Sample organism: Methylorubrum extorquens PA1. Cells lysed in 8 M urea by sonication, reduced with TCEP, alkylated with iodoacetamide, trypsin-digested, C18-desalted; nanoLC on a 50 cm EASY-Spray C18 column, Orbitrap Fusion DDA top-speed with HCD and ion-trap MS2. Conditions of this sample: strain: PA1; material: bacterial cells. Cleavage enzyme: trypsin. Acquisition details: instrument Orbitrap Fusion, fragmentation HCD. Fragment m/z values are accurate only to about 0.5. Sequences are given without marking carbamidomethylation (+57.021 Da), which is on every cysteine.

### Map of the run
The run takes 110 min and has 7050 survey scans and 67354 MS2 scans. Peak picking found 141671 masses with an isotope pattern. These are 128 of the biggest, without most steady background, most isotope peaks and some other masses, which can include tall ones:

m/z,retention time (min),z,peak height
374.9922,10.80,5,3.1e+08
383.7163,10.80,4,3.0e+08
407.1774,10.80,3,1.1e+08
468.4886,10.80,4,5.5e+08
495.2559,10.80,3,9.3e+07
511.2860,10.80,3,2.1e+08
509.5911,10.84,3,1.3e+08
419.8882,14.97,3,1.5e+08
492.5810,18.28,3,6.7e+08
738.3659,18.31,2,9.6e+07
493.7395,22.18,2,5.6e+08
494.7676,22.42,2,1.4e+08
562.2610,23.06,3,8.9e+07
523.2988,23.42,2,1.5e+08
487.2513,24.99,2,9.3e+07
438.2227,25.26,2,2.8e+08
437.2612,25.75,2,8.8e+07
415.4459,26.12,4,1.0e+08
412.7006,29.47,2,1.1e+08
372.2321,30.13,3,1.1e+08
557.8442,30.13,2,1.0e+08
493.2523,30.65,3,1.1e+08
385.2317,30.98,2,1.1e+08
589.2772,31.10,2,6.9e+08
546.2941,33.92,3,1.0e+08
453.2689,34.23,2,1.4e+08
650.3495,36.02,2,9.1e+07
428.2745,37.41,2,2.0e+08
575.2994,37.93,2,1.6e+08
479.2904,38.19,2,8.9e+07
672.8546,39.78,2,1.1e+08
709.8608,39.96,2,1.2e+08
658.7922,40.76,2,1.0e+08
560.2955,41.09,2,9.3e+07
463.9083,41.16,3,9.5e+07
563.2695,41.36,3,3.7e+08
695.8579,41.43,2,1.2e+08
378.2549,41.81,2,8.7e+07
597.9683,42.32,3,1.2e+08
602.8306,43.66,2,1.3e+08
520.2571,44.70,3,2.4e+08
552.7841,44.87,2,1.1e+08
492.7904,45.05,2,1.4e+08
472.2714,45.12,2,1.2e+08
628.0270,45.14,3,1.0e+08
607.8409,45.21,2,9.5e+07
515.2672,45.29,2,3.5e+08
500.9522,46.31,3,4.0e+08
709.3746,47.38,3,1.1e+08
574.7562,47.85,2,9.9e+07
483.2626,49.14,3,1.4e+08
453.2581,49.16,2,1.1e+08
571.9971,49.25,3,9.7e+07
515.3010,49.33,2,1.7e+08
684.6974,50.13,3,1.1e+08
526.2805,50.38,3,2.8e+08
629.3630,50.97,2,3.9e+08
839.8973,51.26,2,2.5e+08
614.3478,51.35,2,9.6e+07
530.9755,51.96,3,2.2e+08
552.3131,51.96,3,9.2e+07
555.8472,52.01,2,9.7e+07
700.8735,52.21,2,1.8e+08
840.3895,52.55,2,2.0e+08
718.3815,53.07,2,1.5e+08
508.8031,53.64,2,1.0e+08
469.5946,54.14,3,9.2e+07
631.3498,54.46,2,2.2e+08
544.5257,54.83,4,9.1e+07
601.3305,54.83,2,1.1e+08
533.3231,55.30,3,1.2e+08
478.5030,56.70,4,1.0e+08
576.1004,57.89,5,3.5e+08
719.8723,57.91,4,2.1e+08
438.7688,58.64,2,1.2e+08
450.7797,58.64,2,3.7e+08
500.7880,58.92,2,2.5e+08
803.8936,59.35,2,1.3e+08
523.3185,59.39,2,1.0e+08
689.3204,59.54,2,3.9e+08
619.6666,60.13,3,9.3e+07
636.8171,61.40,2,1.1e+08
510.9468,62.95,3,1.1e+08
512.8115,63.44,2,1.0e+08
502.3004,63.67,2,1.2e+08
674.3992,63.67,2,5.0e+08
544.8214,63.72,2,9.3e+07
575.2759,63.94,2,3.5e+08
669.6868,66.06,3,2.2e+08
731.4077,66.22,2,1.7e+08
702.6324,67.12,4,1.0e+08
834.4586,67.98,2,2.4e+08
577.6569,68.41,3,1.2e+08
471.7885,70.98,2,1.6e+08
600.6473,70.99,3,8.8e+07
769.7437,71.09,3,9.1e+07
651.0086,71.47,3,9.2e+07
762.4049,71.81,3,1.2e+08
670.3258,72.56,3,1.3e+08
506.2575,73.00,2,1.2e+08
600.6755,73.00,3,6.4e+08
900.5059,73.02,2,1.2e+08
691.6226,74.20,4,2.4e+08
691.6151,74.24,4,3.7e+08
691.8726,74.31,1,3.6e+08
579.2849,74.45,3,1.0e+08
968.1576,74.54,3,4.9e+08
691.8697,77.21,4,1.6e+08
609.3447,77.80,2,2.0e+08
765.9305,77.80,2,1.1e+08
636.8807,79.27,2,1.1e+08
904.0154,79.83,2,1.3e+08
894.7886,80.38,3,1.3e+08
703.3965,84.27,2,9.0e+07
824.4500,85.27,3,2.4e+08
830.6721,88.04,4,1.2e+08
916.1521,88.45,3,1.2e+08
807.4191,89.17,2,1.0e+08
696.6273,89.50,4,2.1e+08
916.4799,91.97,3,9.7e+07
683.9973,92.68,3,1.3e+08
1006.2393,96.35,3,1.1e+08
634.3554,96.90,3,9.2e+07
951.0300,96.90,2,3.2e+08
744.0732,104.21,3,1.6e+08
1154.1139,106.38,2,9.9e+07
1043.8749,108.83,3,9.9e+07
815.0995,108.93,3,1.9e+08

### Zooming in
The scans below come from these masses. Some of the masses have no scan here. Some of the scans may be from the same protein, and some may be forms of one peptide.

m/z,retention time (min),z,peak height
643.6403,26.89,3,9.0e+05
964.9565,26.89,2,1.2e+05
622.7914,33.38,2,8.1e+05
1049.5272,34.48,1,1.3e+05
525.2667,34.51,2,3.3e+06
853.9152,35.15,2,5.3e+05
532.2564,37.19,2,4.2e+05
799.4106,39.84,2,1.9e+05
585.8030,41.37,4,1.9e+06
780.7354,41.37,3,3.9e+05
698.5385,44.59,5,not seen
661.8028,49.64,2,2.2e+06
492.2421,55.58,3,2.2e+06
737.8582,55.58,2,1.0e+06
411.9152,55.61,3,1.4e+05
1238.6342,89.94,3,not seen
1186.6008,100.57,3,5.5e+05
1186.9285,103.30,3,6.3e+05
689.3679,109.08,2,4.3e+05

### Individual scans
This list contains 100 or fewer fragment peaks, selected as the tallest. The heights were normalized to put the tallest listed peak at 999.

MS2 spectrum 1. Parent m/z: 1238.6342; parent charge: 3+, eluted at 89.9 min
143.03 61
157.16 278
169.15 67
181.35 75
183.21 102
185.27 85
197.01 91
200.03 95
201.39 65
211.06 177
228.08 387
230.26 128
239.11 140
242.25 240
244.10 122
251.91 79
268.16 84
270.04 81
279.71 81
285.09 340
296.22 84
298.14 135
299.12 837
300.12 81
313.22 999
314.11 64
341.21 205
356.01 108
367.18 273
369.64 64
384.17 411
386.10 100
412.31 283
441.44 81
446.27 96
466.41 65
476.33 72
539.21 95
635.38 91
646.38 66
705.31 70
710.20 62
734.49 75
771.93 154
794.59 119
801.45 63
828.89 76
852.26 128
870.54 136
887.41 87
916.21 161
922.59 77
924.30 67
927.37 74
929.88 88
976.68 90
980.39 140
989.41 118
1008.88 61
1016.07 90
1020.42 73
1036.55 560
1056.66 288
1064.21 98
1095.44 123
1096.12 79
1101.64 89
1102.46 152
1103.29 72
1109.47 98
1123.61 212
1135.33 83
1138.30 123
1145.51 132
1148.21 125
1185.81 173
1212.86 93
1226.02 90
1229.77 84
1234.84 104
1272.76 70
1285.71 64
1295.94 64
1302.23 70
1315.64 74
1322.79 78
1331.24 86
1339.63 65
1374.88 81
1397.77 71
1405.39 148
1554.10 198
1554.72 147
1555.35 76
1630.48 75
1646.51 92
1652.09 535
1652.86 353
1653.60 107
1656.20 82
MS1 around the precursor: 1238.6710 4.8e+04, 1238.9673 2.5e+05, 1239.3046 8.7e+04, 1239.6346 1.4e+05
Fragment ions:
- b4, 313.22
- b11 or y30+++, 1036.55
- y32++, 1652.09
- b5, 412.31
- b3, 242.25
- y21++, 1123.61
- y30++, 1554.10
- y27++, 1405.39
- y20++, 1095.44
- y6++, 356.01
- y23++, 1226.02
- y32+++, 1101.64
- b2, 185.27
- b8, 705.31
- y26++, 1339.63
Best match: AIGAVPVPTVMNGGGFGPTGNDYYGNVLLATPQGPRR
Estimated confidence: 90%
Not ruled out: -
Source protein: Uncharacterized protein (BK022_11930, A0A1S1P5M9, Methylorubrum extorquens)

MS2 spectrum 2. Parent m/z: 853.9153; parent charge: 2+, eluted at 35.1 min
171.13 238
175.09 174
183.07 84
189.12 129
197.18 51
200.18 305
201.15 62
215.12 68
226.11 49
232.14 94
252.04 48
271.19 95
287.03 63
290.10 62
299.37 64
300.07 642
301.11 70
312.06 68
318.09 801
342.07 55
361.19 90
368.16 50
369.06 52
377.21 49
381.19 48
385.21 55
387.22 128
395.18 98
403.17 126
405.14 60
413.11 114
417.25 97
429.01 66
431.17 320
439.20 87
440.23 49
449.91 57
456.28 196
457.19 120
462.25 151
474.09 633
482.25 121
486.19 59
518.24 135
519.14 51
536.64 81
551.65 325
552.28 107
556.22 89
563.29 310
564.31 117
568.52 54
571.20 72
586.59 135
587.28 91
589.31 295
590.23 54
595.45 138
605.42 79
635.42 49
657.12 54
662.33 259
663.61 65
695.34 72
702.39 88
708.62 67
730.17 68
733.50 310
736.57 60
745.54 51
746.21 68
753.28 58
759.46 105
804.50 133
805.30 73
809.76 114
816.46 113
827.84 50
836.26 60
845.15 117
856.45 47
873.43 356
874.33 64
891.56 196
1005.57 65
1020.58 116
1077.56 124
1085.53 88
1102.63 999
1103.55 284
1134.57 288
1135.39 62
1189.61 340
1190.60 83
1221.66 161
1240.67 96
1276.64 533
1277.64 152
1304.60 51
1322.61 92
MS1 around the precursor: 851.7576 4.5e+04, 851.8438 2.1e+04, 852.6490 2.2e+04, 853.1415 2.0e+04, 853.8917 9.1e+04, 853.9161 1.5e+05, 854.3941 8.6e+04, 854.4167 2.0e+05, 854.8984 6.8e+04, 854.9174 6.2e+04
Fragment ions:
- y11, 1102.63
- b3, 318.09
- b3-H2O, 300.07
- y13, 1276.64
- y12, 1189.61
- y11++, 551.65
- b4, 431.17
- y5, 563.29
- y7, 733.50
- y11 13C, 1103.55
- y6, 662.33
- b2-H2O, 171.13
- y9, 891.56
- y1, 175.09
- y13 13C, 1277.64
- y4, 462.25
- y12++, 595.45
- b5, 518.24
- y8, 804.50
- b2, 189.12
- a4 or y8++, 403.17
- parent-H2O++, 845.15
- y5 13C, 564.31
- b8, 816.46
- b6-H2O, 587.28
- y3, 361.19
- b7, 702.39
- y11-NH3, 1085.53
- y12 13C, 1190.60
- b6, 605.42
- y14++, 695.34
- y10, 1005.57
- b5 13C, 519.14
Best match: STEISSPNSAAVTTADR
Estimated confidence: 99%
Not ruled out: -
Source protein: Capsule biosynthesis protein (KEC54_04065, A0AAX3WL75, Methylorubrum extorquens)

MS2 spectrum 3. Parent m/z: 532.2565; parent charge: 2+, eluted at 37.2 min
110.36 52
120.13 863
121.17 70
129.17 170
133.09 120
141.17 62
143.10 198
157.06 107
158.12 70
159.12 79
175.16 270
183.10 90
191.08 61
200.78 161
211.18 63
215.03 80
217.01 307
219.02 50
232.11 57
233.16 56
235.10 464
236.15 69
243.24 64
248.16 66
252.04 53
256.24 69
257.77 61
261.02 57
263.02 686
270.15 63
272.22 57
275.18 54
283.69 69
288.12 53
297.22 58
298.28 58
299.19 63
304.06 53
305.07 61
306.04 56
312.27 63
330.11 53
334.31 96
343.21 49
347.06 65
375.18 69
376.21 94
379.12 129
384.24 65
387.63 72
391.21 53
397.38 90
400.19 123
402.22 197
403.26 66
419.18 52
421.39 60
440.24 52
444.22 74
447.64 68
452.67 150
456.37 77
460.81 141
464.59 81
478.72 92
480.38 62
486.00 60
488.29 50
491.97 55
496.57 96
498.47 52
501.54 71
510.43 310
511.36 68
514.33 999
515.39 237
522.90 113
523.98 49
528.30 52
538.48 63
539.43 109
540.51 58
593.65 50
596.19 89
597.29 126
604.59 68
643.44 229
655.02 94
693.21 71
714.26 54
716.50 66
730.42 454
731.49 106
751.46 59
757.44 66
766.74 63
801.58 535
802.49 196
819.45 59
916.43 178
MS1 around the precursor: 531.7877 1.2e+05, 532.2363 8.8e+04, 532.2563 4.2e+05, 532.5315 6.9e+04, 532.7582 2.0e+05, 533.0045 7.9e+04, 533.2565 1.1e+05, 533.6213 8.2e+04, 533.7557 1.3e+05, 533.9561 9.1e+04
Fragment ions:
- y4, 514.33
- b2, 263.02
- y7, 801.58
- a2, 235.10
- y6, 730.42
- y1, 175.16
- y4 13C, 515.39
- y5, 643.44
- y7 13C, 802.49
- y8, 916.43
- y3-NH3, 400.19
- y1-H2O, 157.06
- y6 13C, 731.49
- b3, 334.31
Best match: FDASEPIER
Estimated confidence: 99%
Not ruled out: -
Source protein: Capsule biosynthesis protein (KEC54_04065, A0AAX3WL75, Methylorubrum extorquens)

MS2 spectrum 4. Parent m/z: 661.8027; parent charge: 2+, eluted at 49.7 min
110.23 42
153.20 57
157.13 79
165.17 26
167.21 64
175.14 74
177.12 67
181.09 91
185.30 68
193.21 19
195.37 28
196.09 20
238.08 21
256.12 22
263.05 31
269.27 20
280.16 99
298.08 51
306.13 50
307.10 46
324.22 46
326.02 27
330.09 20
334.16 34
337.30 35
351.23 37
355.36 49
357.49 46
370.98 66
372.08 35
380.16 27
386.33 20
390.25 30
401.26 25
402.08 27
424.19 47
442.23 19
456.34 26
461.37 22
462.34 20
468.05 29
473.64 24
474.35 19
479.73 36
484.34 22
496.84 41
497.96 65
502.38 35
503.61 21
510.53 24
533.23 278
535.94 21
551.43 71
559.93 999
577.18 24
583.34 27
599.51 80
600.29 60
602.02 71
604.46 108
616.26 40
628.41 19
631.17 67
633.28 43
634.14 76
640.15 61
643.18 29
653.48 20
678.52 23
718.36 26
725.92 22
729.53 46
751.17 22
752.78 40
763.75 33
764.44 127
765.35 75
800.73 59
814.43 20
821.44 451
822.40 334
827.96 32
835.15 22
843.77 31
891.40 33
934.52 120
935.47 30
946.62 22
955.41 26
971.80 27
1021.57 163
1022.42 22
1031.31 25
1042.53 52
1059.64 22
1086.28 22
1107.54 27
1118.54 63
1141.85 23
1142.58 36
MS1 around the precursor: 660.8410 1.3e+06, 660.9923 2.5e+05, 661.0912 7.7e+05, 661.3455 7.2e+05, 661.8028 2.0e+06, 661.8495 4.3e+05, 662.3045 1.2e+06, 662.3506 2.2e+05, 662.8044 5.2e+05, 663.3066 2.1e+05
Fragment ions:
- y10++, 559.93
- y7, 821.44
- y4, 533.23
- y9, 1021.57
- y6, 764.44
- y8, 934.52
- y5, 604.46
- y6 13C, 765.35
- y1, 175.14
- a2, 177.12
- y10, 1118.54
- b5, 502.38
- y8 13C, 935.47
- b5-H2O, 484.34
- y9 13C, 1022.42
- a5, 474.35
Best match: GFPSIGCAPCTR
Estimated confidence: 99%
Not ruled out: -
Source protein: Adenosine 5'-phosphosulfate reductase (cysH, B7L0Y1, Methylorubrum extorquens)

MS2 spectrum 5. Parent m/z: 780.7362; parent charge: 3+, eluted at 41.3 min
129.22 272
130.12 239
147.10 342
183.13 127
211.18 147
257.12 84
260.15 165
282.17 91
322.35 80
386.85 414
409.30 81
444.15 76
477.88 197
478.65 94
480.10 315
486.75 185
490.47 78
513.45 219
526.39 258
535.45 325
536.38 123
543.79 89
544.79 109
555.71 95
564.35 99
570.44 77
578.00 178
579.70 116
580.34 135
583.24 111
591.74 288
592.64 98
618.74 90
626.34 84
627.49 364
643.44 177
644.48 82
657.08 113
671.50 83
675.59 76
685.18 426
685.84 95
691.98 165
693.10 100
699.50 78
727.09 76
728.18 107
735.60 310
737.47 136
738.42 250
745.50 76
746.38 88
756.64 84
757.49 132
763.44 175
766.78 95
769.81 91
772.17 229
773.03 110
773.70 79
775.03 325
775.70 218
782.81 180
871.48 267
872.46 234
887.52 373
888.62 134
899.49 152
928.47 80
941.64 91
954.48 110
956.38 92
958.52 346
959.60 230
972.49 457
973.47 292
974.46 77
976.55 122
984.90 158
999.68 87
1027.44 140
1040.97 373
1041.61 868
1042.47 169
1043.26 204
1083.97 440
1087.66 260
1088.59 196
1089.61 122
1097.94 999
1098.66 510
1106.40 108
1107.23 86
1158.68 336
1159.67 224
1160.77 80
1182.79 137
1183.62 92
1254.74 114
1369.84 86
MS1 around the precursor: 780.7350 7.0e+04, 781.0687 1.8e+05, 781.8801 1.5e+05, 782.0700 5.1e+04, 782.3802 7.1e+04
Fragment ions:
- b22++, 1097.94
- b10, 972.49
- y13++, 685.18
- y7++ or y11+++, 386.85
- y8, 887.52
- b21++, 1040.97
- b13++, 627.49
- y9, 958.52
- y1, 147.10
- y11, 1158.68
- b11++, 535.45
- parent-H2O+++, 775.03
- y9++, 480.10
- y14++, 735.60
- b10 13C, 973.47
- b12++, 591.74
- b9, 871.48
- y10, 1087.66
- b11-H2O++, 526.39
- b8-H2O or y21+++, 738.42
- y9 13C, 959.60
- y11 13C, 1159.67
- y10 13C, 1088.59
- b10++, 486.75
- y6, 643.44
- y2, 260.15
- b14++, 691.98
- y8 13C, 888.62
- y12-NH3, 1254.74
- b10-H2O, 954.48
- b3, 257.12
- y6 13C, 644.48
- y6++, 322.35
- y8++, 444.15
Best match: AGQSANRADTPLAEADEGRGLIK
Estimated confidence: 99%
Not ruled out: -
Source protein: Adenosine 5'-phosphosulfate reductase (cysH, B7L0Y1, Methylorubrum extorquens)

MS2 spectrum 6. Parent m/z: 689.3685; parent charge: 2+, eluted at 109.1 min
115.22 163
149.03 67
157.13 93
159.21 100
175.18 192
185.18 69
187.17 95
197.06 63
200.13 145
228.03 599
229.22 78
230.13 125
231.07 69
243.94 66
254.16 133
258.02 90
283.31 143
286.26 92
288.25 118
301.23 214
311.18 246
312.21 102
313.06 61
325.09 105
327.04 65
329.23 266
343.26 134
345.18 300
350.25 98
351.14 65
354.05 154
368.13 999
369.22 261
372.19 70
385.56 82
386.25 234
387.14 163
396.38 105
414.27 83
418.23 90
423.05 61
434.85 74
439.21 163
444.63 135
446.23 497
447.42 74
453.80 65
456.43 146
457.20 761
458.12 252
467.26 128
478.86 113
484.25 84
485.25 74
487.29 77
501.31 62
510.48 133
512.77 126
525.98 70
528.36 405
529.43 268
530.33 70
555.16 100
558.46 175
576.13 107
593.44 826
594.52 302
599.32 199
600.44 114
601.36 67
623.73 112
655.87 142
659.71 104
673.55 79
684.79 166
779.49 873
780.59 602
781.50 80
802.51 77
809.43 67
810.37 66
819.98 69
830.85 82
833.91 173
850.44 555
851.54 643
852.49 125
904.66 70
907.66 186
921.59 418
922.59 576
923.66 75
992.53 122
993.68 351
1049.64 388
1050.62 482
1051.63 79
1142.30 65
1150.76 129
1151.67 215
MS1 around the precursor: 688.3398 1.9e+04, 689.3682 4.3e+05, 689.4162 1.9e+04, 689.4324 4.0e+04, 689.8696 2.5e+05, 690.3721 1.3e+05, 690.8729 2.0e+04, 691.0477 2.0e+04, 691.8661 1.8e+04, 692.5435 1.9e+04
Fragment ions:
- b4-H2O, 368.13
- y6, 779.49
- y5, 593.44
- b5, 457.20
- b2, 228.03
- y7, 850.44
- y4, 446.23
- y8, 921.59
- b6, 528.36
- y10, 1049.64
- y5 13C, 594.52
- y3, 345.18
- b3, 329.23
- b4-H2O 13C, 369.22
- b5 13C, 458.12
- b3-H2O, 311.18
- b4, 386.25
- a3, 301.23
- b7, 599.32
- y1, 175.18
- b1, 115.22
- b5-H2O, 439.21
- a2, 200.13
- y11, 1150.76
- y9, 992.53
- y2, 288.25
- imm W, 159.21
- y1-H2O, 157.13
- y4 13C, 447.42
Best match: (carb)-ALTGAAAWFTGLR
Estimated confidence: 90%
Not ruled out: -
Source protein: Adenosine 5'-phosphosulfate reductase (cysH, B7L0Y1, Methylorubrum extorquens)

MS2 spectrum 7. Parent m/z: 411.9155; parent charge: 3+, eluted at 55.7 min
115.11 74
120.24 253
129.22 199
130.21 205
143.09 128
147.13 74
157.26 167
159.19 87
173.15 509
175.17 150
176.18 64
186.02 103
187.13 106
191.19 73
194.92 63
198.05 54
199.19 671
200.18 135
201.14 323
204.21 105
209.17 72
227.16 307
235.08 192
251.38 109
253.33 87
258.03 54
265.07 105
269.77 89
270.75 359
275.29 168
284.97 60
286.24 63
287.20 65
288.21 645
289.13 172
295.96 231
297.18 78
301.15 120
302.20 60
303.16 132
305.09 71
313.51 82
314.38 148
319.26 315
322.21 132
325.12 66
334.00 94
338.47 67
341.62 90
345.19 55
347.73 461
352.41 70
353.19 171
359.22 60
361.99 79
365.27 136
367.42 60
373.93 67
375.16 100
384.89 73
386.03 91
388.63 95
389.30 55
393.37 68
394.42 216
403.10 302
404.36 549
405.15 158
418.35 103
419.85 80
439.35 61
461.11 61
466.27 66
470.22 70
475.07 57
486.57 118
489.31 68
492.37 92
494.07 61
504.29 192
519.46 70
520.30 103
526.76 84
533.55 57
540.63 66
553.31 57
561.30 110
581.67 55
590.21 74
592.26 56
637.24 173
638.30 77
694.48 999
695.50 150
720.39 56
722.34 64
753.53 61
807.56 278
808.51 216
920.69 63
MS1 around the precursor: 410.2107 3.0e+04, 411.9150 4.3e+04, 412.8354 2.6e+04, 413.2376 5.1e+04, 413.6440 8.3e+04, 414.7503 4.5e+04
Fragment ions:
- b7 or y6, 694.48
- a2, 199.19
- y2, 288.21
- y7++, 404.36
- y6++ or b7++, 347.73
- b5++, 270.75
- y5++, 319.26
- b2, 227.16
- y3, 403.10
- y7, 807.56
- y9++, 504.29
- y5, 637.24
- y1, 175.17
- b3, 314.38
- y10++, 561.30
- y5 13C, 638.30
- b2-H2O, 209.17
- a3, 286.24
Best match: ILSLIGPHDLR
Estimated confidence: 99%
Not ruled out: -
Source protein: Acyl--CoA ligase (KEC54_23375, A0AAX3WD78, Methylorubrum extorquens)

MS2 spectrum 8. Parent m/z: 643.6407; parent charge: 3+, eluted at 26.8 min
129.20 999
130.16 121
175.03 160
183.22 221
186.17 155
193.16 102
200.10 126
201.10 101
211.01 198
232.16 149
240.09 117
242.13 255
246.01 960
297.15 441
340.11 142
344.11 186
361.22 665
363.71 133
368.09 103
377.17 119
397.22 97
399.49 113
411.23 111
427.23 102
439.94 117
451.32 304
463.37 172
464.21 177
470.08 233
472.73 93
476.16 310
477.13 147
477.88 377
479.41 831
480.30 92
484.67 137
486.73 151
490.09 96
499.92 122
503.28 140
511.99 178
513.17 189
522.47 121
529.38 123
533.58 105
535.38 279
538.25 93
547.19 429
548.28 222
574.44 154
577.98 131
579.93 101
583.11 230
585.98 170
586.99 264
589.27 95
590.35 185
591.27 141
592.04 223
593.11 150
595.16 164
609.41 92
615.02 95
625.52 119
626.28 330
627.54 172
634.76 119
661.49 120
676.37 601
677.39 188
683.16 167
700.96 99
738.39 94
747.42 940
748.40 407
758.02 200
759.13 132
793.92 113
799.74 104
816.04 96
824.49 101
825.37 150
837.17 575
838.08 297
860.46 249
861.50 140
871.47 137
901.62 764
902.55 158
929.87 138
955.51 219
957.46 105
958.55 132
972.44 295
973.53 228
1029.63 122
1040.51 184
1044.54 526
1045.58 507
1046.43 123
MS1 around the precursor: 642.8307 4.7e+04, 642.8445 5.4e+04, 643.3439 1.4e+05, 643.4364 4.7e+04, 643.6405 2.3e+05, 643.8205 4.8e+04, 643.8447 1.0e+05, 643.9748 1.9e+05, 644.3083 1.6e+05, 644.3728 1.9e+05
Relative to scan 5, the neutral mass is about 411.29 Da lighter. The peaks in common include that scan's b9, b10, b10++, b11++, b12++ and b13++. Moved by the same mass: that scan's y6 to 232.16 (y2 here), y8 to 476.16 (y4 here), y9 to 547.19 (y5 here), y10 to 676.37 (y6 here), y11 to 747.42 (y7 here).
Fragment ions:
- b2, 129.20
- y7, 747.42
- y9++, 479.41
- y3, 361.22
- y6, 676.37
- y16++, 837.17
- y5, 547.19
- y7 13C, 748.40
- b10-H2O++, 477.88
- y4, 476.16
- b10, 972.44
- b11++, 535.38
- y8, 860.46
- b10 13C, 973.53
- b12++, 592.04
- y14++, 758.02
- y6 13C, 677.39
- b13++, 627.54
- y1, 175.03
- b10++, 486.73
- y2, 232.16
- y8 13C, 861.50
- b9, 871.47
- y9, 957.46
- y13++, 700.96
- b5-H2O, 397.22
- b8-H2O, 738.39
Best match: AGQSANRADTPLAEADEGR
Estimated confidence: 99%
Not ruled out: -
Source protein: Adenosine 5'-phosphosulfate reductase (cysH, B7L0Y1, Methylorubrum extorquens)

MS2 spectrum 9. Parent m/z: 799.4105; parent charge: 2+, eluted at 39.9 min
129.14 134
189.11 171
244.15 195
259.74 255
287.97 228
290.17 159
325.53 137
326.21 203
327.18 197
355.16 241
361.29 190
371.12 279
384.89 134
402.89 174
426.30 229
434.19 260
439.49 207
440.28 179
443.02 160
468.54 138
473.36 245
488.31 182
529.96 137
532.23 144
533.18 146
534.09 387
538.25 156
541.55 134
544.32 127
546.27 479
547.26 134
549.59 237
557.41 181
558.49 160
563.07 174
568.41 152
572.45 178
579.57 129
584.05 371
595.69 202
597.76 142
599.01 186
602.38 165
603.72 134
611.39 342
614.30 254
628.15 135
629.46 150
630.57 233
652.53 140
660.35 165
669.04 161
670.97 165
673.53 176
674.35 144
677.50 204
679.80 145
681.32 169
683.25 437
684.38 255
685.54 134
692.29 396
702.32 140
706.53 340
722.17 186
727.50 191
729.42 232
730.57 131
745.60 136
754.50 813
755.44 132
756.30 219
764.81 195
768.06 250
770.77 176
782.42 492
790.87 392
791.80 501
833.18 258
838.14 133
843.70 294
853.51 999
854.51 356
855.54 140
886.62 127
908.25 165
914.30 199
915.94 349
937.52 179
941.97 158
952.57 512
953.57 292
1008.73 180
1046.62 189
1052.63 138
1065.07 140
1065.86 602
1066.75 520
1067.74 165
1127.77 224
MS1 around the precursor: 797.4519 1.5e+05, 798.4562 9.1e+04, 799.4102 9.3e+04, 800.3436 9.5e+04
Fragment ions:
- y8, 853.51
- y7, 754.50
- y10, 1065.86
- y9, 952.57
- y5, 546.27
- y6, 683.25
- parent-H2O++, 790.87
- y8 13C, 854.51
- y9 13C, 953.57
- b4, 434.19
- y6 13C, 684.38
- y13++ or b7-H2O, 727.50
- b5, 533.18
- b10, 1052.63
- y5 13C, 547.26
- y7 13C, 755.44
Best match: SGECVLVVAHGNSLR
Estimated confidence: 99%
Not ruled out: -
Source protein: 2,3-bisphosphoglycerate-dependent phosphoglycerate mutase (gpmA, A0A2N9AVK4, Methylorubrum extorquens)

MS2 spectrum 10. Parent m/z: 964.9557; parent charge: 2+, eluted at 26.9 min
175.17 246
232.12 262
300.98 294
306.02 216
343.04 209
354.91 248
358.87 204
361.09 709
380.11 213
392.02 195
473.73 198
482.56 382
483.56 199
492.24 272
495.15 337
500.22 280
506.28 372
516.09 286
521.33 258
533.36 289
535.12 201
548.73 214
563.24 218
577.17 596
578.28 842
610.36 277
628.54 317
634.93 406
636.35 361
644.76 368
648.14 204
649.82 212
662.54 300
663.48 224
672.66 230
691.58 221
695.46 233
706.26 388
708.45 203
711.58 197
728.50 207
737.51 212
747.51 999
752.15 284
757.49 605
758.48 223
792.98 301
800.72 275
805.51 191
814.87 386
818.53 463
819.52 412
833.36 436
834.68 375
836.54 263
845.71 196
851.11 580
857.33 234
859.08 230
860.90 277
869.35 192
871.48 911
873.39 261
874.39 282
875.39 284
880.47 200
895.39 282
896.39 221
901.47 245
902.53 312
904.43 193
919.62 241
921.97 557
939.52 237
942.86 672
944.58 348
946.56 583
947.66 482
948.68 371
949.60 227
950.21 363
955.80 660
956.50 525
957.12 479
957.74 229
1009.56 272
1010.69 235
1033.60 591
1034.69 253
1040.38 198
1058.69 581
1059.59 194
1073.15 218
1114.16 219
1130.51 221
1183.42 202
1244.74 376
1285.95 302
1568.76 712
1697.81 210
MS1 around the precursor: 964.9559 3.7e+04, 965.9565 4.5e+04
The same neutral mass as scan 8, in a different charge state and at about the same time. The peaks in common include scan 8's b9, y1, y2, y3 and y7.
Fragment ions:
- y7, 747.51
- b9, 871.48
- b16, 1568.76
- y3, 361.09
- parent-H2O++, 955.80
- y10, 1058.69
- y12, 1244.74
- y2, 232.12
- y1, 175.17
- y9-H2O, 939.52
- b17, 1697.81
- a8, 728.50
- y10 13C, 1059.59
Best match: AGQSANRADTPLAEADEGR
Estimated confidence: 99%
Not ruled out: -
Source protein: Adenosine 5'-phosphosulfate reductase (cysH, B7L0Y1, Methylorubrum extorquens)

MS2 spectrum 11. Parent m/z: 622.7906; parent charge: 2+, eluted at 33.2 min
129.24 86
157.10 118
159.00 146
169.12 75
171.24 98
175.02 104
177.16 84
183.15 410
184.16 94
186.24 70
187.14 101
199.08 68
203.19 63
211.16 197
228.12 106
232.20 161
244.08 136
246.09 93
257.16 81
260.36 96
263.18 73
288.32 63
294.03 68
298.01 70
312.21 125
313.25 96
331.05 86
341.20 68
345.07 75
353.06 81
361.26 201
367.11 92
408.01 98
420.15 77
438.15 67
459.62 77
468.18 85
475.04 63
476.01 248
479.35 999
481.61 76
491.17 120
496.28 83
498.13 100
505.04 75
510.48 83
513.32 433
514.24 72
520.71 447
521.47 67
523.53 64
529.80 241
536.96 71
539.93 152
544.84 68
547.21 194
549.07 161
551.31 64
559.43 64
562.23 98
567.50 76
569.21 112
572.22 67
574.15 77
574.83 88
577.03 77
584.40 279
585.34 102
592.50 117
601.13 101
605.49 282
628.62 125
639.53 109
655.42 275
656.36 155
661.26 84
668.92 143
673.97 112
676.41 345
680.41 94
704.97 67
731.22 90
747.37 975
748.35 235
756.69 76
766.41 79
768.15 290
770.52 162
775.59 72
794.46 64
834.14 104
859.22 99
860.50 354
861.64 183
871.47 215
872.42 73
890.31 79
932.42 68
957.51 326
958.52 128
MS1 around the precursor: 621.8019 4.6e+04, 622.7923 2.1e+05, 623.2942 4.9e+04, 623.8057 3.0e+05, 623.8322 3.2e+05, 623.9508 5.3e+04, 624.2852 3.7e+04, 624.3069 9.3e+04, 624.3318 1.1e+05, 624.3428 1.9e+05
Relative to scan 10, the neutral mass is about 684.33 Da lighter. The peaks in common include scan 10's y1, y2, y3 and y7. Moved by the same mass: that scan's b9 to 187.14 (b2 here).
Fragment ions:
- y9++, 479.35
- y7, 747.37
- y8, 860.50
- y6, 676.41
- y9, 957.51
- y10++, 529.80
- y7 13C, 748.35
- y3, 361.26
- y5, 547.21
- y8 13C, 861.64
- y2, 232.20
- y9 13C, 958.52
- y1, 175.02
- b2, 187.14
- b7-H2O, 680.41
- b4-H2O, 367.11
- b2-H2O, 169.12
- b6-H2O, 551.31
Best match: ADTPLAEADEGR
Estimated confidence: 99%
Not ruled out: -
Source protein: Adenosine 5'-phosphosulfate reductase (cysH, B7L0Y1, Methylorubrum extorquens)

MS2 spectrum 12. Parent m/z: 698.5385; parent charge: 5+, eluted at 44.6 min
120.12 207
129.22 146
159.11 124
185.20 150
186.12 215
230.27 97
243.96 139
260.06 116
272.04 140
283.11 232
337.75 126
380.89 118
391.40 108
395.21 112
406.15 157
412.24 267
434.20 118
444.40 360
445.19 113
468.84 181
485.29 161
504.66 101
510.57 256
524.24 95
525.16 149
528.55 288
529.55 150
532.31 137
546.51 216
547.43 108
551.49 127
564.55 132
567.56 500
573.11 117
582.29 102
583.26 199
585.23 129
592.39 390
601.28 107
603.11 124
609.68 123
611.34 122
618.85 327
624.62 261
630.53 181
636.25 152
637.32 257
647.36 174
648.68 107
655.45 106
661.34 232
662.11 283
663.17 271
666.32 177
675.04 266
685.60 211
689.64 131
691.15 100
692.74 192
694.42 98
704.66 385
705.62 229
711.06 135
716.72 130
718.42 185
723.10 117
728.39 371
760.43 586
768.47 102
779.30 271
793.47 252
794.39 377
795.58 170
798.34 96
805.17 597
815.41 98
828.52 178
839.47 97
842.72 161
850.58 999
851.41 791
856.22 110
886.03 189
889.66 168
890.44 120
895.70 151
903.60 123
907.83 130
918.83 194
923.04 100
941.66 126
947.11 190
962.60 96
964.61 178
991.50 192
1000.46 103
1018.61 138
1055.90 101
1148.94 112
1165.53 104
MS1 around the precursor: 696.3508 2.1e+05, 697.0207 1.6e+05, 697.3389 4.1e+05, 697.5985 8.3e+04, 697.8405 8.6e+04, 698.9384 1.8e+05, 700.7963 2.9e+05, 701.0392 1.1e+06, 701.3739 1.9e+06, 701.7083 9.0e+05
Fragment ions:
- b15++, 850.58
- y8, 760.43
- y6, 592.39
- b19+++, 704.66
- b20+++, 728.39
- b17+++ or y12++, 618.85
- imm F, 120.12
- b18++, 991.50
- y9, 889.66
- y18++, 895.70
- y10, 1018.61
- y4, 434.20
- y11, 1165.53
- a2, 230.27
Best match: KECGLHLHRPEGDVAPGQEAAAFEEPASAATSR
Estimated confidence: 90%
Not ruled out: -
Source protein: Adenosine 5'-phosphosulfate reductase (cysH, B7L0Y1, Methylorubrum extorquens)

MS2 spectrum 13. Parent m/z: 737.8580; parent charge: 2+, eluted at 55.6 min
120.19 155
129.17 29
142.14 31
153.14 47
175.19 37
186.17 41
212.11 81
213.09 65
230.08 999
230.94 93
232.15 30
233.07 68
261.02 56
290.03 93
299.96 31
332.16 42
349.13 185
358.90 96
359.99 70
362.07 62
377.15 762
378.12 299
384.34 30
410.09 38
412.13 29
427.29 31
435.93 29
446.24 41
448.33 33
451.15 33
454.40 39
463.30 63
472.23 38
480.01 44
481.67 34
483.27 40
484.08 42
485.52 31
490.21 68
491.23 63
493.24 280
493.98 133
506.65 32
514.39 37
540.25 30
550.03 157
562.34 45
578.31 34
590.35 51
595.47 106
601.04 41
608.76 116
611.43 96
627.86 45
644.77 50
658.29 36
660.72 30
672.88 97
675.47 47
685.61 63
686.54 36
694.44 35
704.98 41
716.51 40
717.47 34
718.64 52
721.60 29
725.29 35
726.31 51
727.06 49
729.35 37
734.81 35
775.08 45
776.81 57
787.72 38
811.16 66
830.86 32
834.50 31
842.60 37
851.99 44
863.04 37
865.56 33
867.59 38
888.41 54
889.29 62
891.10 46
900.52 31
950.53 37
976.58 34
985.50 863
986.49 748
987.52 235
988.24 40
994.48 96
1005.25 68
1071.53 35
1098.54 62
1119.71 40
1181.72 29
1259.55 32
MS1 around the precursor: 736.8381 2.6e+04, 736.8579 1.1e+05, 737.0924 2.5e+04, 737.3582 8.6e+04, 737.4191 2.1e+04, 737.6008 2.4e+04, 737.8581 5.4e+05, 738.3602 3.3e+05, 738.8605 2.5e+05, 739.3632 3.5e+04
Fragment ions:
- b2, 230.08
- y8, 985.50
- b3, 377.15
- y8++, 493.24
- a3, 349.13
- y9++, 550.03
- imm F, 120.19
- y5, 611.43
- y2, 290.03
- b2-H2O, 212.11
- b4, 490.21
- y9, 1098.54
- y7, 888.41
- b4-H2O, 472.23
- y1, 175.19
- y6, 725.29
- y3, 427.29
- y4, 540.25
Best match: DNFIPYNALHDR
Estimated confidence: 99%
Not ruled out: -
Source protein: Adenosine 5'-phosphosulfate reductase (cysH, B7L0Y1, Methylorubrum extorquens)

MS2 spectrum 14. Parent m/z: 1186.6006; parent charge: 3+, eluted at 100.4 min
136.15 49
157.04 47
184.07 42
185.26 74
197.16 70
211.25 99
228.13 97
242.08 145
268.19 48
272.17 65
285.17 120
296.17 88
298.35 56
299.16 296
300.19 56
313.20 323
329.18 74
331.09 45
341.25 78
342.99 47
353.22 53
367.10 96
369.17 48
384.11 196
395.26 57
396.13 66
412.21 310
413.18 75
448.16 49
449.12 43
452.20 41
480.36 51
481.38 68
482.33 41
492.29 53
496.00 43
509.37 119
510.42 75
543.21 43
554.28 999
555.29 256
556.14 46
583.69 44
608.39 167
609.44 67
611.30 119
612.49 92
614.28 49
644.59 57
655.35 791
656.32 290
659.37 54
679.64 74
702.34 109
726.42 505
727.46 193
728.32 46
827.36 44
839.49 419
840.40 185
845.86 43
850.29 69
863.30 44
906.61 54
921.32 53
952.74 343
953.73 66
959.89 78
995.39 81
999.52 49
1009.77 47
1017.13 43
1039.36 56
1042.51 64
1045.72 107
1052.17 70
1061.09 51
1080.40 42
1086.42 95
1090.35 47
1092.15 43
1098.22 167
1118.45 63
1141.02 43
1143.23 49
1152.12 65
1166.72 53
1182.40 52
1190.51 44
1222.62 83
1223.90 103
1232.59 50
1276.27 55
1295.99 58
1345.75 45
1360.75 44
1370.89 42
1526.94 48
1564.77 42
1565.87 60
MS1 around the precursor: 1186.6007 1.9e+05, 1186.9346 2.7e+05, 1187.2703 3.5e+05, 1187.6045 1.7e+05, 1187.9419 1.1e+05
Relative to scan 1, the neutral mass is about 156.10 Da lighter. Recurring here: scan 1's b2, b3, b4 and b5. Moved by the same mass, divided by the ion's charge: that scan's y20++ to 1017.13 (y19++ here), y21++ to 1045.72 (y20++ here).
Fragment ions:
- y5, 554.28
- y6, 655.35
- y7, 726.42
- y8, 839.49
- y9, 952.74
- b4, 313.20
- b5, 412.21
- y6 13C, 656.32
- y5 13C, 555.29
- y7 13C, 727.46
- y8 13C, 840.40
- b7, 608.39
- b3, 242.08
- a4, 285.17
- b6, 509.37
- y20++, 1045.72
- y12, 1222.62
- b5 13C, 413.18
- b2, 185.26
- y3, 329.18
- b7 13C, 609.44
- y9 13C, 953.73
- y2, 272.17
- imm Y, 136.15
- y19++, 1017.13
Best match: AIGAVPVPTVMNGGGFGPTGNDYYGNVLLATPQGPR
Estimated confidence: 90%
Not ruled out: -
Source protein: Uncharacterized protein (BK022_11930, A0A1S1P5M9, Methylorubrum extorquens)

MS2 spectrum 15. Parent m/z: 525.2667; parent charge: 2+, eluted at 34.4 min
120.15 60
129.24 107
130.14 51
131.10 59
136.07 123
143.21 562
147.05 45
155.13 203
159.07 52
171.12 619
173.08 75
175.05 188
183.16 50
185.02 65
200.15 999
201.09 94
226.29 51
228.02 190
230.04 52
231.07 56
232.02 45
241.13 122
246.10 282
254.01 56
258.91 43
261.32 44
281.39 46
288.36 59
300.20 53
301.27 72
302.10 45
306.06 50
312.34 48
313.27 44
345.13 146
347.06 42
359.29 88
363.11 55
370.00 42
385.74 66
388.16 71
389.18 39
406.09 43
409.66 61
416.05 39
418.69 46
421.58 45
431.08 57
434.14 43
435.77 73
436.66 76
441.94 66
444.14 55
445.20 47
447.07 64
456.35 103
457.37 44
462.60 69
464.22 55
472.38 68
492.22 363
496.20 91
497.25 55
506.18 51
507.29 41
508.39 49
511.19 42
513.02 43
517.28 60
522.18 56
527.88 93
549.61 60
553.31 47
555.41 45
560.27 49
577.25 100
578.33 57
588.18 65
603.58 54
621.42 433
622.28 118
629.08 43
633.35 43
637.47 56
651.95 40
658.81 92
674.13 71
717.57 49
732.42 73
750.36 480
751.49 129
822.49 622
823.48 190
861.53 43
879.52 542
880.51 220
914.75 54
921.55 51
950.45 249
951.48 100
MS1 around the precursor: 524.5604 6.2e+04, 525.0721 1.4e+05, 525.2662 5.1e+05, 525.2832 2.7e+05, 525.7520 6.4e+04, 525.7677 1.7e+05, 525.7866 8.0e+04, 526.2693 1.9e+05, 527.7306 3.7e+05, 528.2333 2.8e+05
Fragment ions:
- b2, 171.12
- a2, 143.21
- y7, 879.52
- y6, 750.36
- y5, 621.42
- y4, 492.22
- y2, 246.10
- y8, 950.45
- y7 13C, 880.51
- y2-H2O, 228.02
- y1, 175.05
- y3, 345.13
- y6 13C, 751.49
- y5 13C, 622.28
- y8 13C, 951.48
- y6-H2O, 732.42
- imm F, 120.15
- b3, 300.20
Best match: VAEEEFVAR
Estimated confidence: 99%
Not ruled out: -
Source protein: Adenosine 5'-phosphosulfate reductase (cysH, B7L0Y1, Methylorubrum extorquens)

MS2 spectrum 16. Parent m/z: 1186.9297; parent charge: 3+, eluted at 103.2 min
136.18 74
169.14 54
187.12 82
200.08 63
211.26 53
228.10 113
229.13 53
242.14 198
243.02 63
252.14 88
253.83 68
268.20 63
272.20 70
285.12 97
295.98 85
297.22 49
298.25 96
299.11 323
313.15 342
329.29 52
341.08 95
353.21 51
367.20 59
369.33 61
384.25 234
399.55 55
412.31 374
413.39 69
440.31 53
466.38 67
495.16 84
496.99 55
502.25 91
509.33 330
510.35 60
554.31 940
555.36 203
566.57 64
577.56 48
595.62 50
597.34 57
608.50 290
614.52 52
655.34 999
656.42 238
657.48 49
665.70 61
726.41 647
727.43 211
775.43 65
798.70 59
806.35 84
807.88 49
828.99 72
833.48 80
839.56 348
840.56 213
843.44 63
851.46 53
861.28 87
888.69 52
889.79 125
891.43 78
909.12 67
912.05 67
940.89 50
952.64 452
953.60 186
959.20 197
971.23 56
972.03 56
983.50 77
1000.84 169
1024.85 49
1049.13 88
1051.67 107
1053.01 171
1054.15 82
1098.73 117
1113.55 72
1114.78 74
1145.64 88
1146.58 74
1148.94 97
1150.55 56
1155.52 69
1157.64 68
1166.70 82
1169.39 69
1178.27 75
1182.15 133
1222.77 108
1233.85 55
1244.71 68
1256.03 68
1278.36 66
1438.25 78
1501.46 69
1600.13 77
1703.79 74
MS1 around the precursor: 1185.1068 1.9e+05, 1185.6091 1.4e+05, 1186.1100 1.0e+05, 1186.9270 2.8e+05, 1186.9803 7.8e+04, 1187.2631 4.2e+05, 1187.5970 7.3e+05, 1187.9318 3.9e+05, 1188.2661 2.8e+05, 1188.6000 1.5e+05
Fragment ions:
- y6, 655.34
- y5, 554.31
- y7, 726.41
- y9, 952.64
- b5, 412.31
- y8, 839.56
- b4, 313.15
- b6, 509.33
- b7, 608.50
- y6 13C, 656.42
- a5, 384.25
- y8 13C, 840.56
- y7 13C, 727.43
- y5 13C, 555.36
- b3, 242.14
- y9 13C, 953.60
- y16++, 889.79
- y12, 1222.77
- y10, 1051.67
- a4, 285.12
- b9, 806.35
- b20++, 891.43
- imm Y, 136.18
- y2, 272.20
- b5 13C, 413.39
- b6 13C, 510.35
- y4-NH3, 440.31
- y3, 329.29
Best match: AIGAVPVPTVMN(deam)GGGFGPTGNDYYGNVLLATPQGPR
Estimated confidence: 35%
Not ruled out: AIGAVPVPTVMNGGGFGPTGNDYYGN(deam)VLLATPQGPR (30%); AIGAVPVPTVMNGGGFGPTGN(deam)DYYGNVLLATPQGPR (15%); another sequence or form (20%)
These differ only in where the modification sits.
Source protein: Uncharacterized protein (BK022_11930, A0A1S1P5M9, Methylorubrum extorquens), if the peptide is right

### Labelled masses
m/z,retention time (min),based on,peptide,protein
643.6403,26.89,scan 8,AGQSANRADTPLAEADEGR,cysH
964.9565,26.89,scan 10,AGQSANRADTPLAEADEGR,cysH
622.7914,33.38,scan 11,ADTPLAEADEGR,cysH
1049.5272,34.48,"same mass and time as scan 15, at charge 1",VAEEEFVAR,cysH
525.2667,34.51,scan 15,VAEEEFVAR,cysH
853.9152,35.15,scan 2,STEISSPNSAAVTTADR,Capsule biosynthesis protein (A0AAX3WL75)
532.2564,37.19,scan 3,FDASEPIER,Capsule biosynthesis protein (A0AAX3WL75)
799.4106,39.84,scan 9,SGECVLVVAHGNSLR,gpmA
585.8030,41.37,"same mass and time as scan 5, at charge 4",AGQSANRADTPLAEADEGRGLIK,cysH
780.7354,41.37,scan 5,AGQSANRADTPLAEADEGRGLIK,cysH
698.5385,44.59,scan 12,KECGLHLHRPEGDVAPGQEAAAFEEPASAATSR,cysH
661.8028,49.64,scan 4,GFPSIGCAPCTR,cysH
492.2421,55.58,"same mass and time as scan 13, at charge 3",DNFIPYNALHDR,cysH
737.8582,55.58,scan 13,DNFIPYNALHDR,cysH
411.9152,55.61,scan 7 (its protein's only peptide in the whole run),ILSLIGPHDLR,Acyl--CoA ligase (A0AAX3WD78) (rests on one peptide)
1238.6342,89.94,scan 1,AIGAVPVPTVMNGGGFGPTGNDYYGNVLLATPQGPRR,Uncharacterized protein (A0A1S1P5M9)
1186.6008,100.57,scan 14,AIGAVPVPTVMNGGGFGPTGNDYYGNVLLATPQGPR,Uncharacterized protein (A0A1S1P5M9)
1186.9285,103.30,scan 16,AIGAVPVPTVMN(deam)GGGFGPTGNDYYGNVLLATPQGPR (only a guess),"Uncharacterized protein (A0A1S1P5M9), if the peptide is right"
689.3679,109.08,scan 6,(carb)-ALTGAAAWFTGLR,cysH

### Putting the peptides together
- Scans 1 and 14: 2 peptides of Uncharacterized protein (BK022_11930, A0A1S1P5M9, Methylorubrum extorquens). These scans cover residues 62-98 of its 115 residues. Scan 16 may belong here too.
- Scans 2 and 3: 2 peptides of Capsule biosynthesis protein (KEC54_04065, A0AAX3WL75, Methylorubrum extorquens). These scans cover residues 2-18 and 157-165 of its 414 residues.
- Scans 4, 5, 6, 8, 10, 11, 12, 13 and 15: 8 peptides of Adenosine 5'-phosphosulfate reductase (cysH, B7L0Y1, Methylorubrum extorquens). These scans cover residues 97-105, 133-168, 186-209 and 230-262 of its 269 residues.